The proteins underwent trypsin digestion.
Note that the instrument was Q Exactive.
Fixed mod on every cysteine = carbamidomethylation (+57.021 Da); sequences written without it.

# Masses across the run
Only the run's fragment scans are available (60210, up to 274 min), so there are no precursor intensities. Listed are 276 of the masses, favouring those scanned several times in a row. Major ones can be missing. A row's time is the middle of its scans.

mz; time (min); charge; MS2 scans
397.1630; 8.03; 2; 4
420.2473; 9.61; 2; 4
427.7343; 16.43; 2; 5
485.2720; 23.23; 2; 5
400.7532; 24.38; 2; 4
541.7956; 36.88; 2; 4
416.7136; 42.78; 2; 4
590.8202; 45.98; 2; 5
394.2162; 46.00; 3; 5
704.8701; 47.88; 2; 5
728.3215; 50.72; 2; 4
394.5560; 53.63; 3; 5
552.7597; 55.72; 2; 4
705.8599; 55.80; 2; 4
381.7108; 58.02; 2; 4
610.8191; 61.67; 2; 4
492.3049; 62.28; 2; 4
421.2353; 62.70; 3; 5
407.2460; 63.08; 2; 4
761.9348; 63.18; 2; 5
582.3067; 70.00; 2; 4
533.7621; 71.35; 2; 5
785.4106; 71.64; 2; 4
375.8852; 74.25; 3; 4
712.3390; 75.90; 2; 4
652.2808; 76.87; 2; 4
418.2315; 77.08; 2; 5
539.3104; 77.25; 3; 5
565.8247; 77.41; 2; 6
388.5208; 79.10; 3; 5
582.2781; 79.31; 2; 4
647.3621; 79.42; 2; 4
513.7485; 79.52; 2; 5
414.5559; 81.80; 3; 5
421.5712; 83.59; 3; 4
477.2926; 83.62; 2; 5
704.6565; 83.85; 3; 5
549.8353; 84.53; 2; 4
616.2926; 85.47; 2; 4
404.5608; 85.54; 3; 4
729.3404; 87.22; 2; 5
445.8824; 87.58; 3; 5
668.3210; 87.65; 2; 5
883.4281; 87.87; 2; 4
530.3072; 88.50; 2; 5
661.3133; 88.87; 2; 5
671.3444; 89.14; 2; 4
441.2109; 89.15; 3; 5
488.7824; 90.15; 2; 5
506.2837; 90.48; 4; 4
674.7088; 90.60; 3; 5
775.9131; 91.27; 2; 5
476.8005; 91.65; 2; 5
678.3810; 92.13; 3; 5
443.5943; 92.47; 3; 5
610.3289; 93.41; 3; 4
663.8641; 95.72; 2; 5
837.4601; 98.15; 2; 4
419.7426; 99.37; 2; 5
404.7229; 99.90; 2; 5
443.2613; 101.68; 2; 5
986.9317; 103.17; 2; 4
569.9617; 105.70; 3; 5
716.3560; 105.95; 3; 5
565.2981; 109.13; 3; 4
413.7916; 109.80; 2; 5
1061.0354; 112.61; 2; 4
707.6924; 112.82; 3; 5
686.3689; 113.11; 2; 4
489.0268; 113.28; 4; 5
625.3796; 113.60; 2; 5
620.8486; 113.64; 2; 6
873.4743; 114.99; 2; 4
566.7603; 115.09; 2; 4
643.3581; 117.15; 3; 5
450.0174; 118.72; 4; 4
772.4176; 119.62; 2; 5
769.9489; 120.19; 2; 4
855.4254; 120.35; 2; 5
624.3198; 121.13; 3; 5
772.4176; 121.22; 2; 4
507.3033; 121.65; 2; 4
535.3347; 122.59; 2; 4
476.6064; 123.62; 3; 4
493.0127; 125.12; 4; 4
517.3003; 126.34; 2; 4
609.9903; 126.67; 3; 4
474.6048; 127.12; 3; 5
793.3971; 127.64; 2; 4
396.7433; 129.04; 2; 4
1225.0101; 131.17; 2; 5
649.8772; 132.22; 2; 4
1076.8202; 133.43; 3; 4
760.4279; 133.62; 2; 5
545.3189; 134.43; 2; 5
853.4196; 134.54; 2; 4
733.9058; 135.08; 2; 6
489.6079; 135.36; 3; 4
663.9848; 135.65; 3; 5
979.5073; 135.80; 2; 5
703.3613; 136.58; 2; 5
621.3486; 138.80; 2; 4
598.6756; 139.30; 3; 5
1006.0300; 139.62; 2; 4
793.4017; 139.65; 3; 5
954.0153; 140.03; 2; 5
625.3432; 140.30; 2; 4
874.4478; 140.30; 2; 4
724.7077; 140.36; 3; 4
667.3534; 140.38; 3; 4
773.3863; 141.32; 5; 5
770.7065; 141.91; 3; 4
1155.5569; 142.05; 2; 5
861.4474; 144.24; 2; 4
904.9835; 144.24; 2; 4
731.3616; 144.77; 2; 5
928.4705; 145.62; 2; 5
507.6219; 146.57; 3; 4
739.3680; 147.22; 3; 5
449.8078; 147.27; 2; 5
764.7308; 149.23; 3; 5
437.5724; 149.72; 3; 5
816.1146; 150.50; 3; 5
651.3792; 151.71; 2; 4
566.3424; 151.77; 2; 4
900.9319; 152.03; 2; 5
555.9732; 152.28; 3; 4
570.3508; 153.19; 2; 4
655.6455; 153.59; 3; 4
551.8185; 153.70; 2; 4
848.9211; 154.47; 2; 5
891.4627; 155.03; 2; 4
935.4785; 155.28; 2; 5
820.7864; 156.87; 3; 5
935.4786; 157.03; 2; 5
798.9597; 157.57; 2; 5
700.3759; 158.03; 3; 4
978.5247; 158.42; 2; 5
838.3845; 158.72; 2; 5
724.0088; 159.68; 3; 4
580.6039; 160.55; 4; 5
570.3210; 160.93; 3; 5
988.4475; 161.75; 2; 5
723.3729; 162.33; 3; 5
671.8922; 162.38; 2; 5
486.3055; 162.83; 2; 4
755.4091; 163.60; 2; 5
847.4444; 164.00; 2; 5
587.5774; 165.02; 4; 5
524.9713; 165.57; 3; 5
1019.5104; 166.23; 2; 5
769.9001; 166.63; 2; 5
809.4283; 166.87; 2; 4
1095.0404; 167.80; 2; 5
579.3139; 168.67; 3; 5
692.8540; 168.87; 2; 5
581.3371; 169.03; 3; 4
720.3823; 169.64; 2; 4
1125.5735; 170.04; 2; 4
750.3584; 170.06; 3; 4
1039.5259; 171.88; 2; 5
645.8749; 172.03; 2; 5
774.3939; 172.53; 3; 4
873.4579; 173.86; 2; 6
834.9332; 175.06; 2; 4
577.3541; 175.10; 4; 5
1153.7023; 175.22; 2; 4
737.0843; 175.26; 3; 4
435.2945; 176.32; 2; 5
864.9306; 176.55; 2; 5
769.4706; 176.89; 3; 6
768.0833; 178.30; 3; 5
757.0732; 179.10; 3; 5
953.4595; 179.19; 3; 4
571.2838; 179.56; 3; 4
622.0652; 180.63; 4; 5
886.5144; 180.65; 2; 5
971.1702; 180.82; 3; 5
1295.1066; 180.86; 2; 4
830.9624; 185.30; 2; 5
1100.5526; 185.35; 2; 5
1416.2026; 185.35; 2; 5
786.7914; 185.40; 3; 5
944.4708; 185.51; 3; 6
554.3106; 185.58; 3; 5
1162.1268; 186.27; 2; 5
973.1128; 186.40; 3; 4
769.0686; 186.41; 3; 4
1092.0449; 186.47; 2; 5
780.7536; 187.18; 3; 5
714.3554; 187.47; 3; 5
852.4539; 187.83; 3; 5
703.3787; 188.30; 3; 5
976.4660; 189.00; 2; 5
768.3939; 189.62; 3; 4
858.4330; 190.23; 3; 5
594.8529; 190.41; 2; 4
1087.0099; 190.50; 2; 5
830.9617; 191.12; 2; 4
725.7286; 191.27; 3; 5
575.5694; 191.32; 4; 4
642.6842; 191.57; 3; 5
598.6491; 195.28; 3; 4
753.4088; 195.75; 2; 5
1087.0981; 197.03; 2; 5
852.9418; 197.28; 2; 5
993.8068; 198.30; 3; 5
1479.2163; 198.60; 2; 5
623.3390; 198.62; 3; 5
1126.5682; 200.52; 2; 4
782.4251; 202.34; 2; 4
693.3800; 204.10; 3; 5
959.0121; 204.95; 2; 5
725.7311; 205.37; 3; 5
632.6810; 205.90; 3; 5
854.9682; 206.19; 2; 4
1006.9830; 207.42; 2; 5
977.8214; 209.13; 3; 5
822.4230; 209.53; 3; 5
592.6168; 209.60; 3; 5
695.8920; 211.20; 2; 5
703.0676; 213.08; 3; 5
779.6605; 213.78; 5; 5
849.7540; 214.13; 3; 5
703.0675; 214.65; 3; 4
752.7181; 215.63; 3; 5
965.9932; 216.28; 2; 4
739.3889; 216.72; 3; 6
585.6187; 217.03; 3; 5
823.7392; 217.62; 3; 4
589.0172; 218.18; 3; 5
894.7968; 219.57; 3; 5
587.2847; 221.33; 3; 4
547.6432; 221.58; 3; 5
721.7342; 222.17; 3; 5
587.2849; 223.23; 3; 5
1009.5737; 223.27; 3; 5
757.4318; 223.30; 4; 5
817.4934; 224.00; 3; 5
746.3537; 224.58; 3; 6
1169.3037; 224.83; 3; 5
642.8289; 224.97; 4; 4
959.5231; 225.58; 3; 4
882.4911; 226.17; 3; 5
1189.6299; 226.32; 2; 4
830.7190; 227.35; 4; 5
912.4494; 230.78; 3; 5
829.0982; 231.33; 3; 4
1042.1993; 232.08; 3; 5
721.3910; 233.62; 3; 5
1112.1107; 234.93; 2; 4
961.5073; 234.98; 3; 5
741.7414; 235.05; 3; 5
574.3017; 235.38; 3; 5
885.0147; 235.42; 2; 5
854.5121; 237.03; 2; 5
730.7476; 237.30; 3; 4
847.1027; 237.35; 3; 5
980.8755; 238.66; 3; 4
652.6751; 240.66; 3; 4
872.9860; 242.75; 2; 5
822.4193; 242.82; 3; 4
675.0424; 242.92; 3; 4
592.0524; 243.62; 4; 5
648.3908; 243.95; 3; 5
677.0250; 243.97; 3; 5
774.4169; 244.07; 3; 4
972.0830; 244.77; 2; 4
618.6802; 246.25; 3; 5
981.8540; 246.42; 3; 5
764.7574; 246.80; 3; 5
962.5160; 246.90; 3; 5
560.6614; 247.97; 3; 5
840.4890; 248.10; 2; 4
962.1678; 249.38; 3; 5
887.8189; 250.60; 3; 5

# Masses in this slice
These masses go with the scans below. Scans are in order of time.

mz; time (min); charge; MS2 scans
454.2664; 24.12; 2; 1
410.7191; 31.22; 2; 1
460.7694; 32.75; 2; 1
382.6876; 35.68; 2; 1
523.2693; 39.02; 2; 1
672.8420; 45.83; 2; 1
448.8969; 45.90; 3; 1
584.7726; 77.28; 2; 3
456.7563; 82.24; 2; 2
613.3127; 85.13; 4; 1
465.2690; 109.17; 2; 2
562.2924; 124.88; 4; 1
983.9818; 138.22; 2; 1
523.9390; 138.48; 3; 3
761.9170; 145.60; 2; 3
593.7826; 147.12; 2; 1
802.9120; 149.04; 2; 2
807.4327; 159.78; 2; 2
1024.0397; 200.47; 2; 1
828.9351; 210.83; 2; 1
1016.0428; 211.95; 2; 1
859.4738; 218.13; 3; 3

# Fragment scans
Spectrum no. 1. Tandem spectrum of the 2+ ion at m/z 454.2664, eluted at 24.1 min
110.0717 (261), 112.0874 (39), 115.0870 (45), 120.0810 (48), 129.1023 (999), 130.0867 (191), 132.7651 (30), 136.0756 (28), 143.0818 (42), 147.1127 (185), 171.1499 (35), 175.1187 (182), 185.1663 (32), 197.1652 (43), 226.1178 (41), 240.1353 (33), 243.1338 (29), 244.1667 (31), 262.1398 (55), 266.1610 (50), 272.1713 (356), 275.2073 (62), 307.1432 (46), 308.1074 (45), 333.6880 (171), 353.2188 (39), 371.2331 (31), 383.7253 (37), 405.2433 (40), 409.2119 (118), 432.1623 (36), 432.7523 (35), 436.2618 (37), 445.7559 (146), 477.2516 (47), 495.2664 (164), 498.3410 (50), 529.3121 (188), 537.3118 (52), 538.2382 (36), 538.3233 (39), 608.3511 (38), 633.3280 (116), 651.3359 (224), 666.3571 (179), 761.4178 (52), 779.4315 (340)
Ion assignments: 147.1127 y1, 262.1398 y2, 409.2119 y3, 537.3118 y4, 666.3571 y5, 779.4315 y6, 371.2331 b3, 761.4178 b6, 129.1023 y1-H2O, 130.0867 y1-NH3, 353.2188 b3-H2O, 445.7559 prec-NH3++, 120.0810 imm(F)
Top candidate: KIEKFDK
Match confidence: very high

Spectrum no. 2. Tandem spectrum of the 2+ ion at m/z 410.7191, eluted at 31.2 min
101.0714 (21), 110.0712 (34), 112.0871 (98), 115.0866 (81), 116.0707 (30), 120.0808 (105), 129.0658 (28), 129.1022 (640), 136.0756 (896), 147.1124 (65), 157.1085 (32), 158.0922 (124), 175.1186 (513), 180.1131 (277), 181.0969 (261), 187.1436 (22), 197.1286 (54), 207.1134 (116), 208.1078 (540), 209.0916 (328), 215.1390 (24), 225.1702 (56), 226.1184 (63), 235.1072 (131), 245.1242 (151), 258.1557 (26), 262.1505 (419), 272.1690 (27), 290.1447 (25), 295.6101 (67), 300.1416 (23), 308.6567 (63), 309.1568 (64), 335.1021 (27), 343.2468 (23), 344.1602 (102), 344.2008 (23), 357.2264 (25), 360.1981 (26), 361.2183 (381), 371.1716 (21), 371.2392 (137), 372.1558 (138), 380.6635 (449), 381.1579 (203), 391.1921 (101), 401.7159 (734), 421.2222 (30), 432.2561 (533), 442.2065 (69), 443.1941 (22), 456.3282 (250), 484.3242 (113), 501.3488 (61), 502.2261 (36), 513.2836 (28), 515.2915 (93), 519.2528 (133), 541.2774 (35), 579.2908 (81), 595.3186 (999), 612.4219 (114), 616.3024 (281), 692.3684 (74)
Ion assignments: 175.1186 y1, 262.1505 y2, 361.2183 y3, 432.2561 y4, 595.3186 y5, 692.3684 y6, 226.1184 b2, 157.1085 y1-H2O, 158.0922 y1-NH3, 245.1242 y2-NH3, 208.1078 b2-H2O, 209.0916 b2-NH3, 371.1716 b3-H2O, 372.1558 b3-NH3, 442.2065 b4-H2O, 443.1941 b4-NH3, 541.2774 b5-H2O, 101.0714 a1, 401.7159 prec-H2O++, 207.1134 int YA-CO, 235.1072 int YA, 112.0871 imm(R-NH3), 136.0756 imm(Y)
Top candidate: QPYAVSR
Match confidence: very high
Further peaks fit a co-eluting peptide: RITIKPQTDR [z=3] - 290.1447 y2, 371.2392 b3, 391.1921 y3, 484.3242 b4, 519.2528 y4, 612.4219 b5, 616.3024 y5

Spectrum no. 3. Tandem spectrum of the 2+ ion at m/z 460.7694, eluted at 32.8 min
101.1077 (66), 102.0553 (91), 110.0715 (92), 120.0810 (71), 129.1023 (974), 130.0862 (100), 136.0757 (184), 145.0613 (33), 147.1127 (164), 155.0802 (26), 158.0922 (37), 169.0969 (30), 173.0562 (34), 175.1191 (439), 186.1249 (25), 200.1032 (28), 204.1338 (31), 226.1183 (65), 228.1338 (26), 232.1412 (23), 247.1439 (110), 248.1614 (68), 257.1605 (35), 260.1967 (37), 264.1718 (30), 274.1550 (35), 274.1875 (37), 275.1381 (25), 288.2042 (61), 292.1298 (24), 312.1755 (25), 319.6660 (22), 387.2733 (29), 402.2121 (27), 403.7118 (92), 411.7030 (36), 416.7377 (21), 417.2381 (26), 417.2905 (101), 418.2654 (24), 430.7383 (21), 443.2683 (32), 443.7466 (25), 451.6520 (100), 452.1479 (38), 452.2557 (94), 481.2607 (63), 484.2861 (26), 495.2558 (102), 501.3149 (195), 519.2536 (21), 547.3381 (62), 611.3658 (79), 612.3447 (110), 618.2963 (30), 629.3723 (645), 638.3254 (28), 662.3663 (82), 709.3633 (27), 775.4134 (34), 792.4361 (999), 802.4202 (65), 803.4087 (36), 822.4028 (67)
Ion assignments: 175.1191 y1, 274.1875 y2, 387.2733 y3, 501.3149 y4, 629.3723 y5, 792.4361 y6, 158.0922 y1-NH3, 257.1605 y2-NH3, 484.2861 y4-NH3, 612.3447 y5-NH3, 775.4134 y6-NH3, 274.1550 b2-H2O, 275.1381 b2-NH3, 402.2121 b3-H2O, 101.1077 a1, 264.1718 a2, 452.2557 prec-NH3++, 228.1338 int NL, 292.1298 int YQ, 519.2536 int YQNL, 136.0757 imm(Y)
Top candidate: KYQNLVR
Match confidence: very high

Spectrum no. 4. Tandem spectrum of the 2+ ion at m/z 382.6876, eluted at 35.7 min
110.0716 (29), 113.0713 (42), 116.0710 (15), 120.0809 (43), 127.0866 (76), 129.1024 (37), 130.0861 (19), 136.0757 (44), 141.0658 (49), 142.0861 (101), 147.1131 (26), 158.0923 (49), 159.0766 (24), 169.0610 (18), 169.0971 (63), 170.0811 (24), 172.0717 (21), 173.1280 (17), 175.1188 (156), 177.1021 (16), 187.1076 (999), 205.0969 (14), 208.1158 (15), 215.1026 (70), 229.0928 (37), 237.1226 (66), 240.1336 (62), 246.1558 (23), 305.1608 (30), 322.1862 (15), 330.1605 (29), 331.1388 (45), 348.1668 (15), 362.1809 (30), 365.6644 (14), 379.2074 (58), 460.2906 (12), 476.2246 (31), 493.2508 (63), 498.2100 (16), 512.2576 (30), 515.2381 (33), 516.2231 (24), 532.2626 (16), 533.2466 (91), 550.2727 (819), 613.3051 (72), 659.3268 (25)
Ion assignments: 175.1188 y1, 322.1862 y2, 379.2074 y3, 493.2508 y4, 550.2727 y5, 215.1026 b2, 158.0923 y1-NH3, 305.1608 y2-NH3, 362.1809 y3-NH3, 476.2246 y4-NH3, 533.2466 y5-NH3, 187.1076 a2, 172.0717 int GN, 177.1021 int GF-CO, 205.0969 int GF, 229.0928 int GNG, 120.0809 imm(F)
Top candidate: DVGNGFR
Match confidence: high

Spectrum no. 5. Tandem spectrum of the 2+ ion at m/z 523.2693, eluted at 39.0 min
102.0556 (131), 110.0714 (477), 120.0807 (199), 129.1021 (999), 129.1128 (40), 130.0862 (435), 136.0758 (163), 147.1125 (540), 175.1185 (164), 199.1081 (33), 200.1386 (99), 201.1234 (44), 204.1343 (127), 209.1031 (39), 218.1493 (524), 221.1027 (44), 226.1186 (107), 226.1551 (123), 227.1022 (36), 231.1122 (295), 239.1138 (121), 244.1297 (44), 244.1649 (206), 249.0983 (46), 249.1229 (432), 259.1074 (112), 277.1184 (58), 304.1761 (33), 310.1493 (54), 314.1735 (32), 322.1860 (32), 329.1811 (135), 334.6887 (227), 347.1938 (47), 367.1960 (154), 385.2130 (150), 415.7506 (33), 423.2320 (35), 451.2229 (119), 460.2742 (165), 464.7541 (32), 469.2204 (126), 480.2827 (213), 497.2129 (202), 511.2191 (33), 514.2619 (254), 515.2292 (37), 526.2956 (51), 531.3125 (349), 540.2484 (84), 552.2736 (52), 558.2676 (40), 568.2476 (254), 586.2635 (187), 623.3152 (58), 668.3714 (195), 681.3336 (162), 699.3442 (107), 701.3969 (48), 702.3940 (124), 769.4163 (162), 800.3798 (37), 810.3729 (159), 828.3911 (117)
Ion assignments: 147.1125 y1, 218.1493 y2, 347.1938 y3, 460.2742 y4, 531.3125 y5, 668.3714 y6, 334.6887 y6++, 769.4163 y7, 385.2130 y7++, 277.1184 b2, 515.2292 b4, 586.2635 b5, 699.3442 b6, 828.3911 b7, 129.1021 y1-H2O, 130.0862 y1-NH3, 200.1386 y2-H2O, 201.1234 y2-NH3, 329.1811 y3-H2O, 259.1074 b2-H2O, 497.2129 b4-H2O, 568.2476 b5-H2O, 681.3336 b6-H2O, 810.3729 b7-H2O, 102.0556 a1, 249.1229 a2, 558.2676 a5, 514.2619 prec-H2O++, 209.1031 int HA, 221.1027 int TH-H2O, 239.1138 int TH, 310.1493 int THA, 322.1860 int HAI, 423.2320 int THAI, 110.0714 imm(H), 120.0807 imm(F)
Top candidate: EFTHAIEAK
Match confidence: very high

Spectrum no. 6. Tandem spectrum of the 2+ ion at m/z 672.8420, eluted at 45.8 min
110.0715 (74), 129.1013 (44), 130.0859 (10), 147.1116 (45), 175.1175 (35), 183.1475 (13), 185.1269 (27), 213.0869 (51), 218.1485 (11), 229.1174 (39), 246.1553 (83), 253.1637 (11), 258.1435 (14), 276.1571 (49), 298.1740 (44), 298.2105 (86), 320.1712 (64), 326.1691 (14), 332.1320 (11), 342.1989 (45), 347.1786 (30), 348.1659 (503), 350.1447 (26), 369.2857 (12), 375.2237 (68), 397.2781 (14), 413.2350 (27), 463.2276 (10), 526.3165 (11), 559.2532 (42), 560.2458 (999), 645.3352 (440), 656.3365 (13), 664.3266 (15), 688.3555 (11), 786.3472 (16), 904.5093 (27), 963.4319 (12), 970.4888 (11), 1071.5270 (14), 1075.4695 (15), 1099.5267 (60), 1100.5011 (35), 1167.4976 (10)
Ion assignments: 175.1175 y1, 246.1553 y2, 688.3555 y6, 1075.4695 y9, 786.3472 b6, 970.4888 b8, 1099.5267 b9, 253.1637 b2-NH3, 1071.5270 a9, 664.3266 prec-NH3++
Top candidate: LREEEEIAEAR
Match confidence: high

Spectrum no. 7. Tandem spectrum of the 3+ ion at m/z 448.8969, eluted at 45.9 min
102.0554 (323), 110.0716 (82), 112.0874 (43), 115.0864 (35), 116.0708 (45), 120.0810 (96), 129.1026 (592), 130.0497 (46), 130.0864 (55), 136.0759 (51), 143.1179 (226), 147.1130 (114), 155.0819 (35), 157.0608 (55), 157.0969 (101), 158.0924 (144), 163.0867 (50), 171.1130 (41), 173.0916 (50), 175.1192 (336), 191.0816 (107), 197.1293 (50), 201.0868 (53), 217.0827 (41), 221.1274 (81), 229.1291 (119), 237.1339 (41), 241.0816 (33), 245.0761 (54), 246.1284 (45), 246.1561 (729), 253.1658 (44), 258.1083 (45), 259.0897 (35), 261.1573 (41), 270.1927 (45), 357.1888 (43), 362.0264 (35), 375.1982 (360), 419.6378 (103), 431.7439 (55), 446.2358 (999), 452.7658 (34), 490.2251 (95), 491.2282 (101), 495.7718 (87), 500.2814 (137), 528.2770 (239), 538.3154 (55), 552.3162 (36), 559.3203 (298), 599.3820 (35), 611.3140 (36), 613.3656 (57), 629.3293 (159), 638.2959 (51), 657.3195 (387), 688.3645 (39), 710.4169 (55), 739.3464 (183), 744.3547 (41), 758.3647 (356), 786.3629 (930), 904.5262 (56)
The same neutral mass as scan 6, in a different charge state and at about the same time. The peaks in common include scan 6's b6, y1, y2 and y6.
Ion assignments: 175.1192 y1, 246.1561 y2, 375.1982 y3, 446.2358 y4, 559.3203 y5, 688.3645 y6, 270.1927 b2, 528.2770 b4, 657.3195 b5, 786.3629 b6, 158.0924 y1-NH3, 229.1291 y2-NH3, 357.1888 y3-H2O, 253.1658 b2-NH3, 500.2814 a4, 629.3293 a5, 758.3647 a6, 173.0916 int AE-CO, 201.0868 int AE, 102.0554 imm(E), 112.0874 imm(R-NH3)
Top candidate: LREEEEIAEAR
Match confidence: very high

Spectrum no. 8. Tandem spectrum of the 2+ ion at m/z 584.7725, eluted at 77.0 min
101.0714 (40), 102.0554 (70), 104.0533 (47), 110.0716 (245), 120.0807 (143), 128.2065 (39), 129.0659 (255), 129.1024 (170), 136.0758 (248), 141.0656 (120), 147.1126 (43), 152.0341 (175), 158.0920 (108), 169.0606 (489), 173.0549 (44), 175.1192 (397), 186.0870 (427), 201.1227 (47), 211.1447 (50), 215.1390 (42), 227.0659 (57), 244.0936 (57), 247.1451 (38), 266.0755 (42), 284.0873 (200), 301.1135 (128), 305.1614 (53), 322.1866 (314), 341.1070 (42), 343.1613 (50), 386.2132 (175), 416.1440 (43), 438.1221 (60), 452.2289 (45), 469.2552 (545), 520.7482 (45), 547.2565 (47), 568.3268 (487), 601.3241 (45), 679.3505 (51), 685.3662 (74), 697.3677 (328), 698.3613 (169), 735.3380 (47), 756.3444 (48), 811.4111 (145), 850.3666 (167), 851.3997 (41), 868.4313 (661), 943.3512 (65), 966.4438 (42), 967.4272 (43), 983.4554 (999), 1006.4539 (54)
Ion assignments: 175.1192 y1, 322.1866 y2, 469.2552 y3, 568.3268 y4, 697.3677 y5, 811.4111 y6, 868.4313 y7, 983.4554 y8, 186.0870 b2, 301.1135 b3, 305.1614 y2-NH3, 452.2289 y3-NH3, 679.3505 y5-H2O, 851.3997 y7-NH3, 547.2565 y9-H2O++, 169.0606 b2-NH3, 284.0873 b3-NH3, 341.1070 b4-NH3, 158.0920 a2, 173.0549 int DG, 244.0936 int QD, 247.1451 int VF, 343.1613 int NEV, 416.1440 int DGNE, 101.0714 imm(Q), 102.0554 imm(E), 120.0807 imm(F)
Top candidate: GQDGNEVFFR
Match confidence: very high

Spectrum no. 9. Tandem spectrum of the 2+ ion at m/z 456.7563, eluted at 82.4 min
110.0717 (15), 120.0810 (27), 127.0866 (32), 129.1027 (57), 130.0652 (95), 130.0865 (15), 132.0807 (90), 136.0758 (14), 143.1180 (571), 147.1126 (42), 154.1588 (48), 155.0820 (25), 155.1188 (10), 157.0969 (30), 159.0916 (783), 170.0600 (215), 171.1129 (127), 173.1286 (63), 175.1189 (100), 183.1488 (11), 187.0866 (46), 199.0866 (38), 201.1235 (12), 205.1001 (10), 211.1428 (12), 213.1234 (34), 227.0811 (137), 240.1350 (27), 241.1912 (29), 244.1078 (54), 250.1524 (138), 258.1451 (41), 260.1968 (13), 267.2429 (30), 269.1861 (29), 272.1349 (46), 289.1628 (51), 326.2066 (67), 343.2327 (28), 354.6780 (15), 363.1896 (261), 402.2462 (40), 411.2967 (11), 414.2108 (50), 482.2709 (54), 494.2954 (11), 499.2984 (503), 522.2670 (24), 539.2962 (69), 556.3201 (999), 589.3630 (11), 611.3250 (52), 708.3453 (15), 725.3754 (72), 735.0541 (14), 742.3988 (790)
Ion assignments: 175.1189 y1, 289.1628 y2, 402.2462 y3, 499.2984 y4, 250.1524 y4++, 556.3201 y5, 742.3988 y6, 171.1129 b2, 414.2108 b4, 272.1349 y2-NH3, 482.2709 y4-NH3, 539.2962 y5-NH3, 725.3754 y6-NH3, 363.1896 y6-NH3++, 143.1180 a2, 127.0866 int GP-CO, 155.0820 int GP, 183.1488 int PL-CO, 211.1428 int PL, 244.1078 int WG, 159.0916 imm(W)
Top candidate: AVWGPLNR
Match confidence: very high

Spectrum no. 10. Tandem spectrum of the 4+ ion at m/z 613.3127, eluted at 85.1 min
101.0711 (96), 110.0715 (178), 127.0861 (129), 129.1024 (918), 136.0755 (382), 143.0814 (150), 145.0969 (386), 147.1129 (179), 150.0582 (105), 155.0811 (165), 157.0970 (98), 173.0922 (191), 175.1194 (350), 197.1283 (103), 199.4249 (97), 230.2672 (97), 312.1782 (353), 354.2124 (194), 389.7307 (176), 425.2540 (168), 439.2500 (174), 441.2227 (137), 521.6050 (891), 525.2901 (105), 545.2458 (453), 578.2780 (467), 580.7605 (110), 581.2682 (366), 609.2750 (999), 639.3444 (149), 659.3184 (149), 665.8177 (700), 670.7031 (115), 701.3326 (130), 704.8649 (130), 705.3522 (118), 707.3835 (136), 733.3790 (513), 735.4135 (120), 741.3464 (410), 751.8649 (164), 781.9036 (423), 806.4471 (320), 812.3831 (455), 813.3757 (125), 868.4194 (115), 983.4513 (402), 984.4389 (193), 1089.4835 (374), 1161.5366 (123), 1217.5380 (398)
Ion assignments: 175.1194 y1, 312.1782 y2, 441.2227 y3, 578.2780 y4, 741.3464 y5, 812.3831 y6, 1089.4835 y9, 545.2458 y9++, 580.7605 y10++, 1217.5380 y11, 609.2750 y11++, 665.8177 y12++, 701.3326 y13++, 751.8649 y14++, 127.0861 b3+++, 735.4135 b7, 806.4471 b8, 439.2500 b9++, 525.2901 b11++, 129.1024 int GV-CO, 143.0814 int AA, 145.0969 int AT-CO, 155.0811 int AT-H2O, 157.0970 int GV, 173.0922 int AT, 110.0715 imm(H), 136.0755 imm(Y)
Top candidate: HKIEAGVAAATALGAGGYAYHEHR
Match confidence: very high

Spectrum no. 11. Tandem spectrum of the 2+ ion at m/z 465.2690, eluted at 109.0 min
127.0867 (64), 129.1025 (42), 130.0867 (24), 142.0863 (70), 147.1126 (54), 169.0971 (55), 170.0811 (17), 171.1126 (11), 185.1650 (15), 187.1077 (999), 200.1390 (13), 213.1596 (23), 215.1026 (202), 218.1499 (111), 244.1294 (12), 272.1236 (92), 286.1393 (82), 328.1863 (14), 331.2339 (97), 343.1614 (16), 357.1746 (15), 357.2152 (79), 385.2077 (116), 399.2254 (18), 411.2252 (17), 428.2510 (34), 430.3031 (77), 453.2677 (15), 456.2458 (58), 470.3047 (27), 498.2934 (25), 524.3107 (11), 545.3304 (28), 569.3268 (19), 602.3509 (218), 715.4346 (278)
Ion assignments: 147.1126 y1, 218.1499 y2, 602.3509 y6, 715.4346 y7, 215.1026 b2, 328.1863 b3, 399.2254 b4, 129.1025 y1-H2O, 130.0867 y1-NH3, 200.1390 y2-H2O, 187.1077 a2, 385.2077 int AELA
Top candidate: VDLAELAAK
Match confidence: moderate

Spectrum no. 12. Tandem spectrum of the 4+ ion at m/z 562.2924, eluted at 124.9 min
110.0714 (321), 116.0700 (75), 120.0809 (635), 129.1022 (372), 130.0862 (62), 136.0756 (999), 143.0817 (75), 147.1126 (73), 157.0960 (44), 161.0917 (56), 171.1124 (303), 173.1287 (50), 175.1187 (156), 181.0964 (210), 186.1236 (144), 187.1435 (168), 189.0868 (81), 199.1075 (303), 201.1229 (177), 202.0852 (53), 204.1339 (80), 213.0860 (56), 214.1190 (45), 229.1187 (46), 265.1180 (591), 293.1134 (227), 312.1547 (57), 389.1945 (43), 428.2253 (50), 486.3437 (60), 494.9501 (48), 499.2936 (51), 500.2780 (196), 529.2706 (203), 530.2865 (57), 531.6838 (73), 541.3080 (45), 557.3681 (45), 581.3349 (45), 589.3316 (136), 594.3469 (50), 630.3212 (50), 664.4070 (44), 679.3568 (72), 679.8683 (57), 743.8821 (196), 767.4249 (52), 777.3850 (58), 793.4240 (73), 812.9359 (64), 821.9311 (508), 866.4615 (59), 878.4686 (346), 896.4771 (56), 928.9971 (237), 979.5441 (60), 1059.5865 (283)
Ion assignments: 147.1126 y1, 204.1339 y2, 428.2253 y4, 529.2706 y5, 630.3212 y6, 777.3850 y7, 389.1945 y7++, 679.3568 y12++, 743.8821 y13++, 793.4240 y14++, 821.9311 y15++, 878.4686 y16++, 928.9971 y17++, 293.1134 b2, 129.1022 y1-H2O, 130.0862 y1-NH3, 186.1236 y2-H2O, 812.9359 y15-H2O++, 265.1180 a2, 157.0960 int GV, 161.0917 int TS-CO, 171.1124 int IG, 181.0964 int PT-H2O, 189.0868 int TS, 199.1075 int PT, 201.1229 int VE-CO, 229.1187 int VE, 110.0714 imm(H), 120.0809 imm(F), 136.0756 imm(Y)
Top candidate: YEPTIGVEVRPLDFTTSHGK
Match confidence: very high

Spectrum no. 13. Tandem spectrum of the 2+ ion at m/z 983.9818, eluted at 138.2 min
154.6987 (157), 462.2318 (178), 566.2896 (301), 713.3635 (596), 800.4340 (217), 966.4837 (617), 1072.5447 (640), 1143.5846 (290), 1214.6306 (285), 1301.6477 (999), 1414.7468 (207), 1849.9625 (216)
Ion assignments: 800.4340 y9, 1072.5447 y12, 1143.5846 y13, 1214.6306 y14, 1301.6477 y15, 1414.7468 y16
Top candidate: GSSSAYLSAASNAAQAAAAAAR
Match confidence: high

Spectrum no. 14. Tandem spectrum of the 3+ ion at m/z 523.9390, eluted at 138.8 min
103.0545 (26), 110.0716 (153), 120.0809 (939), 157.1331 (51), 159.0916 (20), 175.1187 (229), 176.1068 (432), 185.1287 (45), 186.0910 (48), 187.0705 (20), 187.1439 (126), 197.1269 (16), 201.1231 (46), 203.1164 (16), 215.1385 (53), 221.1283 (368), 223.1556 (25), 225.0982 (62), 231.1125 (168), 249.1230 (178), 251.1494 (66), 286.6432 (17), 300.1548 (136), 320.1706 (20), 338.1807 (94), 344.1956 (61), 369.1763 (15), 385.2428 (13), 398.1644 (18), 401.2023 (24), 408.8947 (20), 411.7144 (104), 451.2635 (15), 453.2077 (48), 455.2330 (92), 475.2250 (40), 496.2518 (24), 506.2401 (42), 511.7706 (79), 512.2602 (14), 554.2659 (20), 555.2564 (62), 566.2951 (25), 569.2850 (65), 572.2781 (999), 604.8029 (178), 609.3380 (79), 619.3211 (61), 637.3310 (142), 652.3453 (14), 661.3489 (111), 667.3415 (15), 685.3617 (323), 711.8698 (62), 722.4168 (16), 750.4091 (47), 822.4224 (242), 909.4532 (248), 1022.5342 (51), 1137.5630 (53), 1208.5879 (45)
Ion assignments: 175.1187 y1, 475.2250 y4, 572.2781 y5, 286.6432 y5++, 685.3617 y6, 822.4224 y7, 411.7144 y7++, 909.4532 y8, 455.2330 y8++, 1022.5342 y9, 511.7706 y9++, 1137.5630 y10, 569.2850 y10++, 604.8029 y11++, 711.8698 y13++, 249.1230 b2, 661.3489 b6, 554.2659 y5-H2O, 555.2564 y5-NH3, 652.3453 y12-H2O++, 231.1125 b2-H2O, 344.1956 b3-H2O, 221.1283 a2, 157.1331 int IA-CO, 185.1287 int IA, 187.0705 int AD, 187.1439 int TI-CO, 197.1269 int TI-H2O, 201.1231 int LS, 215.1385 int TI, 223.1556 int HL-CO, 225.0982 int SH, 251.1494 int HL, 300.1548 int IAD, 320.1706 int LSH-H2O, 338.1807 int LSH, 398.1644 int PNAD, 401.2023 int TIAD, 451.2635 int LSHL, 453.2077 int DLSH, 110.0716 imm(H), 120.0809 imm(F)
Top candidate: FTIADLSHLPNADR
Match confidence: moderate
Alternative assignments: FTLADLSHLPNADR [very low]

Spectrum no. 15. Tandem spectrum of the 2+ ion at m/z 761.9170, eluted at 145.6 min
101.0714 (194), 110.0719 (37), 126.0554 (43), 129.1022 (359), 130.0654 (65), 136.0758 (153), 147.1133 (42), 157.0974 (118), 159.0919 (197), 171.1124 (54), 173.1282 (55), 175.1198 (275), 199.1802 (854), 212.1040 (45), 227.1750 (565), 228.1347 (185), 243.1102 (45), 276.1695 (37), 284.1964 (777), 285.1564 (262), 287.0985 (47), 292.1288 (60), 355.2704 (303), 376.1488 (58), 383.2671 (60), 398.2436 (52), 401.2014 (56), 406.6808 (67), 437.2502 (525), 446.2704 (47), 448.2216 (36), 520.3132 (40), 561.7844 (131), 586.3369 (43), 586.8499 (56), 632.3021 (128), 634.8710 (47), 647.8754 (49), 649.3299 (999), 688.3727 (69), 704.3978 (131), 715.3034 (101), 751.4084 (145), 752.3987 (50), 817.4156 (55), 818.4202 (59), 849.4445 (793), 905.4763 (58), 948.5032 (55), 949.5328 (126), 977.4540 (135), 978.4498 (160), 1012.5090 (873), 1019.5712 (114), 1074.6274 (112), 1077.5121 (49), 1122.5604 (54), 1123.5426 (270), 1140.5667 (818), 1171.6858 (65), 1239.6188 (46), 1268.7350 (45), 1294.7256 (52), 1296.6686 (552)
Ion assignments: 175.1198 y1, 437.2502 y3, 649.3299 y5, 849.4445 y7, 1012.5090 y8, 1140.5667 y9, 1296.6686 y11, 227.1750 b2, 284.1964 b3, 383.2671 b4, 632.3021 y5-NH3, 1122.5604 y9-H2O, 1123.5426 y9-NH3, 561.7844 y9-H2O++, 199.1802 a2, 355.2704 a4, 129.1022 int GV-CO, 157.0974 int GV, 171.1124 int LG, 228.1347 int VQ, 285.1564 int GVQ, 292.1288 int QY, 376.1488 int PDY, 448.2216 int GVQY, 101.0714 imm(Q), 136.0758 imm(Y)
Top candidate: ILGVQYSIPDYVR
Match confidence: very high

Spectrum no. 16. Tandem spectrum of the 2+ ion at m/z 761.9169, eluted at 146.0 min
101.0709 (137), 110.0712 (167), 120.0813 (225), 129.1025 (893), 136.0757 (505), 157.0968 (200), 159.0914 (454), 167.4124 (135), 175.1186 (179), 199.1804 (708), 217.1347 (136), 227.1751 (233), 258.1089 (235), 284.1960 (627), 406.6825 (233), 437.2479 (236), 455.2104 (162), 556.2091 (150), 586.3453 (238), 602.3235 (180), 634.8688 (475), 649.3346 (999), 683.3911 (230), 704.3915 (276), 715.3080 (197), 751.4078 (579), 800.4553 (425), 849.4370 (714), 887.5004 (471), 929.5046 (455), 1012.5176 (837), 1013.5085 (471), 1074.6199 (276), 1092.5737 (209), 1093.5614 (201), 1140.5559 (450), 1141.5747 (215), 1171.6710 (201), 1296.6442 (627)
Same precursor as scan 15 and at about the same time. Recurring here: scan 15's b3, y1, y3, y5, y7, y8, y9 and y11.
Ion assignments: 175.1186 y1, 437.2479 y3, 649.3346 y5, 849.4370 y7, 1012.5176 y8, 1140.5559 y9, 1296.6442 y11, 227.1751 b2, 284.1960 b3, 199.1804 a2, 129.1025 int GV-CO, 157.0968 int GV, 101.0709 imm(Q), 136.0757 imm(Y)
Top candidate: ILGVQYSIPDYVR
Match confidence: very high

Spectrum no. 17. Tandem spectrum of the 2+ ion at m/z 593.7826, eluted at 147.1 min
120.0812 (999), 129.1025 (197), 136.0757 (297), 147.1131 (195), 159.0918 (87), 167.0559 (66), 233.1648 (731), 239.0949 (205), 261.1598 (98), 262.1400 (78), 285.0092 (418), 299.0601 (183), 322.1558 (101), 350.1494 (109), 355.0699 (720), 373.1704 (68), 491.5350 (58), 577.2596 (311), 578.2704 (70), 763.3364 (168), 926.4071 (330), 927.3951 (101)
Ion assignments: 147.1131 y1, 262.1400 y2, 577.2596 y4, 763.3364 y5, 926.4071 y6, 261.1598 b2, 129.1025 y1-H2O, 373.1704 y3-H2O, 233.1648 a2, 322.1558 int YW-CO, 350.1494 int YW, 120.0812 imm(F), 136.0757 imm(Y), 159.0918 imm(W)
Top candidate: FIYWWEDK
Match confidence: very high

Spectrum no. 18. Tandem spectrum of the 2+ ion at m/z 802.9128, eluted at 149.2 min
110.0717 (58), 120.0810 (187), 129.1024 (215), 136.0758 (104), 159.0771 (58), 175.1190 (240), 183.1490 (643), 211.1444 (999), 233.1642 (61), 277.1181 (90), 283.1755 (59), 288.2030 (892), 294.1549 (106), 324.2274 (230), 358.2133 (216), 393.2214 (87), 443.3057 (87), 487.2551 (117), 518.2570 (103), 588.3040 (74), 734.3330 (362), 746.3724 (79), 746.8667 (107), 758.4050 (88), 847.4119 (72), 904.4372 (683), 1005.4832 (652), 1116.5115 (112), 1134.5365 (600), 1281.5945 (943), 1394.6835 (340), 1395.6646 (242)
Ion assignments: 175.1190 y1, 288.2030 y2, 518.2570 y4, 734.3330 y6, 847.4119 y7, 904.4372 y8, 1005.4832 y9, 1134.5365 y10, 1281.5945 y11, 1394.6835 y12, 746.3724 y13++, 211.1444 b2, 324.2274 b3, 758.4050 b7, 1116.5115 y10-H2O, 183.1490 a2, 159.0771 int TG, 277.1181 int FE, 358.2133 int PLF, 487.2551 int PLFE, 588.3040 int PLFET, 120.0810 imm(F)
Top candidate: LPLFETGITDDDLR
Match confidence: very high

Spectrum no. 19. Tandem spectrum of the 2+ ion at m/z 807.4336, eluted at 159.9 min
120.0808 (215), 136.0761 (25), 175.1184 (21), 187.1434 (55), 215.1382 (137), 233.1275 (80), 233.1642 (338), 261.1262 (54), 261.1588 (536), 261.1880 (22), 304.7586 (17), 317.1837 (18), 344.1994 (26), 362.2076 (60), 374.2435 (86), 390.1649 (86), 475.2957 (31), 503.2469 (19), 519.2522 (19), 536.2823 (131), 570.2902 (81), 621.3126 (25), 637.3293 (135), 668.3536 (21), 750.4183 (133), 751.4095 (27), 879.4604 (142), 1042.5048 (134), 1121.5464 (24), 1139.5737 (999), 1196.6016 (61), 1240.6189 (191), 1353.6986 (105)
Ion assignments: 175.1184 y1, 536.2823 y4, 637.3293 y5, 750.4183 y6, 879.4604 y7, 1042.5048 y8, 1139.5737 y9, 570.2902 y9++, 1240.6189 y10, 1353.6986 y11, 261.1588 b2, 374.2435 b3, 475.2957 b4, 519.2522 y4-NH3, 1121.5464 y9-H2O, 668.3536 y11-H2O++, 233.1642 a2, 187.1434 int LT-CO, 215.1382 int LT, 344.1994 int FLT-H2O, 362.2076 int FLT, 390.1649 int PYE, 503.2469 int PYEL, 120.0808 imm(F), 136.0761 imm(Y)
Top candidate: LFLTPYELTPTYR
Match confidence: very high

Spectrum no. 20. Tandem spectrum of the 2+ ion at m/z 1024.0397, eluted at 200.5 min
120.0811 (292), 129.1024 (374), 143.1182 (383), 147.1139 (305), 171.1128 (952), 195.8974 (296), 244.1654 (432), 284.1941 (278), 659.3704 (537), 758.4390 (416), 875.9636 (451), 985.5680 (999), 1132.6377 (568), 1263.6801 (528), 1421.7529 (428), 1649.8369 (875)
Ion assignments: 147.1139 y1, 659.3704 y6, 758.4390 y7, 985.5680 y10, 1132.6377 y11, 1263.6801 y12, 1649.8369 y16, 171.1128 b2, 284.1941 b3, 129.1024 y1-H2O, 143.1182 a2, 120.0811 imm(F)
Top candidate: AVLNPM(ox)AAMFGGIVGQEVVK
Match confidence: low
Alternative assignments: AVLNPMAAM(ox)FGGIVGQEVVK [very low]

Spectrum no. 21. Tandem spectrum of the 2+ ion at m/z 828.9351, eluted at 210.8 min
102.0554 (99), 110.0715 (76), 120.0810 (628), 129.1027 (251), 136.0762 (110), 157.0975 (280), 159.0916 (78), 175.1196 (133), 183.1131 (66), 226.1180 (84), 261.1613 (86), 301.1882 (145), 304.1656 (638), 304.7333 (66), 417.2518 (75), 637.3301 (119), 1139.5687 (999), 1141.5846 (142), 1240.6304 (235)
Relative to scan 19, the neutral mass is about 43.00 Da heavier. The peaks in common include scan 19's y1, y5, y9 and y10. Moved by the same mass: scan 19's b2 to 304.1656, b3 to 417.2518.
Ion assignments: 175.1196 y1, 637.3301 y5, 1139.5687 y9, 1240.6304 y10, 157.0975 b1, 304.1656 b2, 417.2518 b3, 129.1027 a1, 261.1613 int FL, 102.0554 imm(E), 120.0810 imm(F), 136.0762 imm(Y)
Top candidate: (carb)-LFLTPYELTPTYR
Match confidence: high

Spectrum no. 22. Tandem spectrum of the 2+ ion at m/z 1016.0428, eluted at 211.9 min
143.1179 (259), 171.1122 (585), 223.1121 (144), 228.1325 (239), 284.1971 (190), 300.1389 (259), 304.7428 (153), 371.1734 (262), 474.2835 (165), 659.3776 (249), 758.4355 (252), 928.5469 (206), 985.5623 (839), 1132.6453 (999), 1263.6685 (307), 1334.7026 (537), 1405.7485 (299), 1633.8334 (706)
Ion assignments: 474.2835 y4, 659.3776 y6, 758.4355 y7, 928.5469 y9, 985.5623 y10, 1132.6453 y11, 1263.6685 y12, 1334.7026 y13, 1405.7485 y14, 1633.8334 y16, 171.1122 b2, 284.1971 b3, 143.1179 a2, 228.1325 int LN, 300.1389 int PMA, 371.1734 int PMAA
Top candidate: AVLNPMAAMFGGIVGQEVVK
Match confidence: very high

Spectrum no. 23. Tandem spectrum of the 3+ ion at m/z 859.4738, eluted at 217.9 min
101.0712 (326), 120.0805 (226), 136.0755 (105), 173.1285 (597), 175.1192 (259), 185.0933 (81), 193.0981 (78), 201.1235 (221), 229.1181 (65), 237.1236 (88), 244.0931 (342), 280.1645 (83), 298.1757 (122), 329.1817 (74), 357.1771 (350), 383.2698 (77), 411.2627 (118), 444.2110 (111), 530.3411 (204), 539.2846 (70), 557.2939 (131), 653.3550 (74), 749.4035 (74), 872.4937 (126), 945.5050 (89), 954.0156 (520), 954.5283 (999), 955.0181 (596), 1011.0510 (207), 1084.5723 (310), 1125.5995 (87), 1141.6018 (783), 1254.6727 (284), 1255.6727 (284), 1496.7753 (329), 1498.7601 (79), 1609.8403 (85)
Ion assignments: 175.1192 y1, 530.3411 y4, 872.4937 y7, 1084.5723 y9, 1141.6018 y10, 1254.6727 y11, 1496.7753 y13, 1609.8403 y14, 954.0156 y17++, 201.1235 b2, 329.1817 b3, 444.2110 b4, 557.2939 b5, 945.5050 y17-NH3++, 539.2846 b5-H2O, 653.3550 b6-NH3, 173.1285 a2, 185.0933 int PS, 229.1181 int DL, 244.0931 int QD, 280.1645 int LPS-H2O, 298.1757 int LPS, 357.1771 int LQD, 411.2627 int LLPS, 101.0712 imm(Q), 1255.6727 y11 isotope
Top candidate: SLQDLLPSIINQLGPDNLDNLKR
Match confidence: very high

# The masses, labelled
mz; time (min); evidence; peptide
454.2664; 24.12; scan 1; KIEKFDK
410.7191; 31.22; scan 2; QPYAVSR
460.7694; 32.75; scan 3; KYQNLVR
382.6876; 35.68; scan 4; DVGNGFR
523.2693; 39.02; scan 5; EFTHAIEAK
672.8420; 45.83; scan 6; LREEEEIAEAR
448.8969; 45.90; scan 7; LREEEEIAEAR
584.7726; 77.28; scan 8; GQDGNEVFFR
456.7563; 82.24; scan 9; AVWGPLNR
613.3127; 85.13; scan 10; HKIEAGVAAATALGAGGYAYHEHR
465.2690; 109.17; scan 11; VDLAELAAK (uncertain)
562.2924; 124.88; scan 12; YEPTIGVEVRPLDFTTSHGK
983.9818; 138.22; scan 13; GSSSAYLSAASNAAQAAAAAAR
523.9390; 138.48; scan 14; FTIADLSHLPNADR (I or L uncertain)
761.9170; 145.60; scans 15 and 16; ILGVQYSIPDYVR
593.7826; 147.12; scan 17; FIYWWEDK
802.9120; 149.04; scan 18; LPLFETGITDDDLR
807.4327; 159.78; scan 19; LFLTPYELTPTYR
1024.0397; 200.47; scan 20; AVLNPM(ox)AAMFGGIVGQEVVK (site uncertain)
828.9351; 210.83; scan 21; (carb)-LFLTPYELTPTYR
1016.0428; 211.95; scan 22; AVLNPMAAMFGGIVGQEVVK
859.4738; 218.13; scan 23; SLQDLLPSIINQLGPDNLDNLKR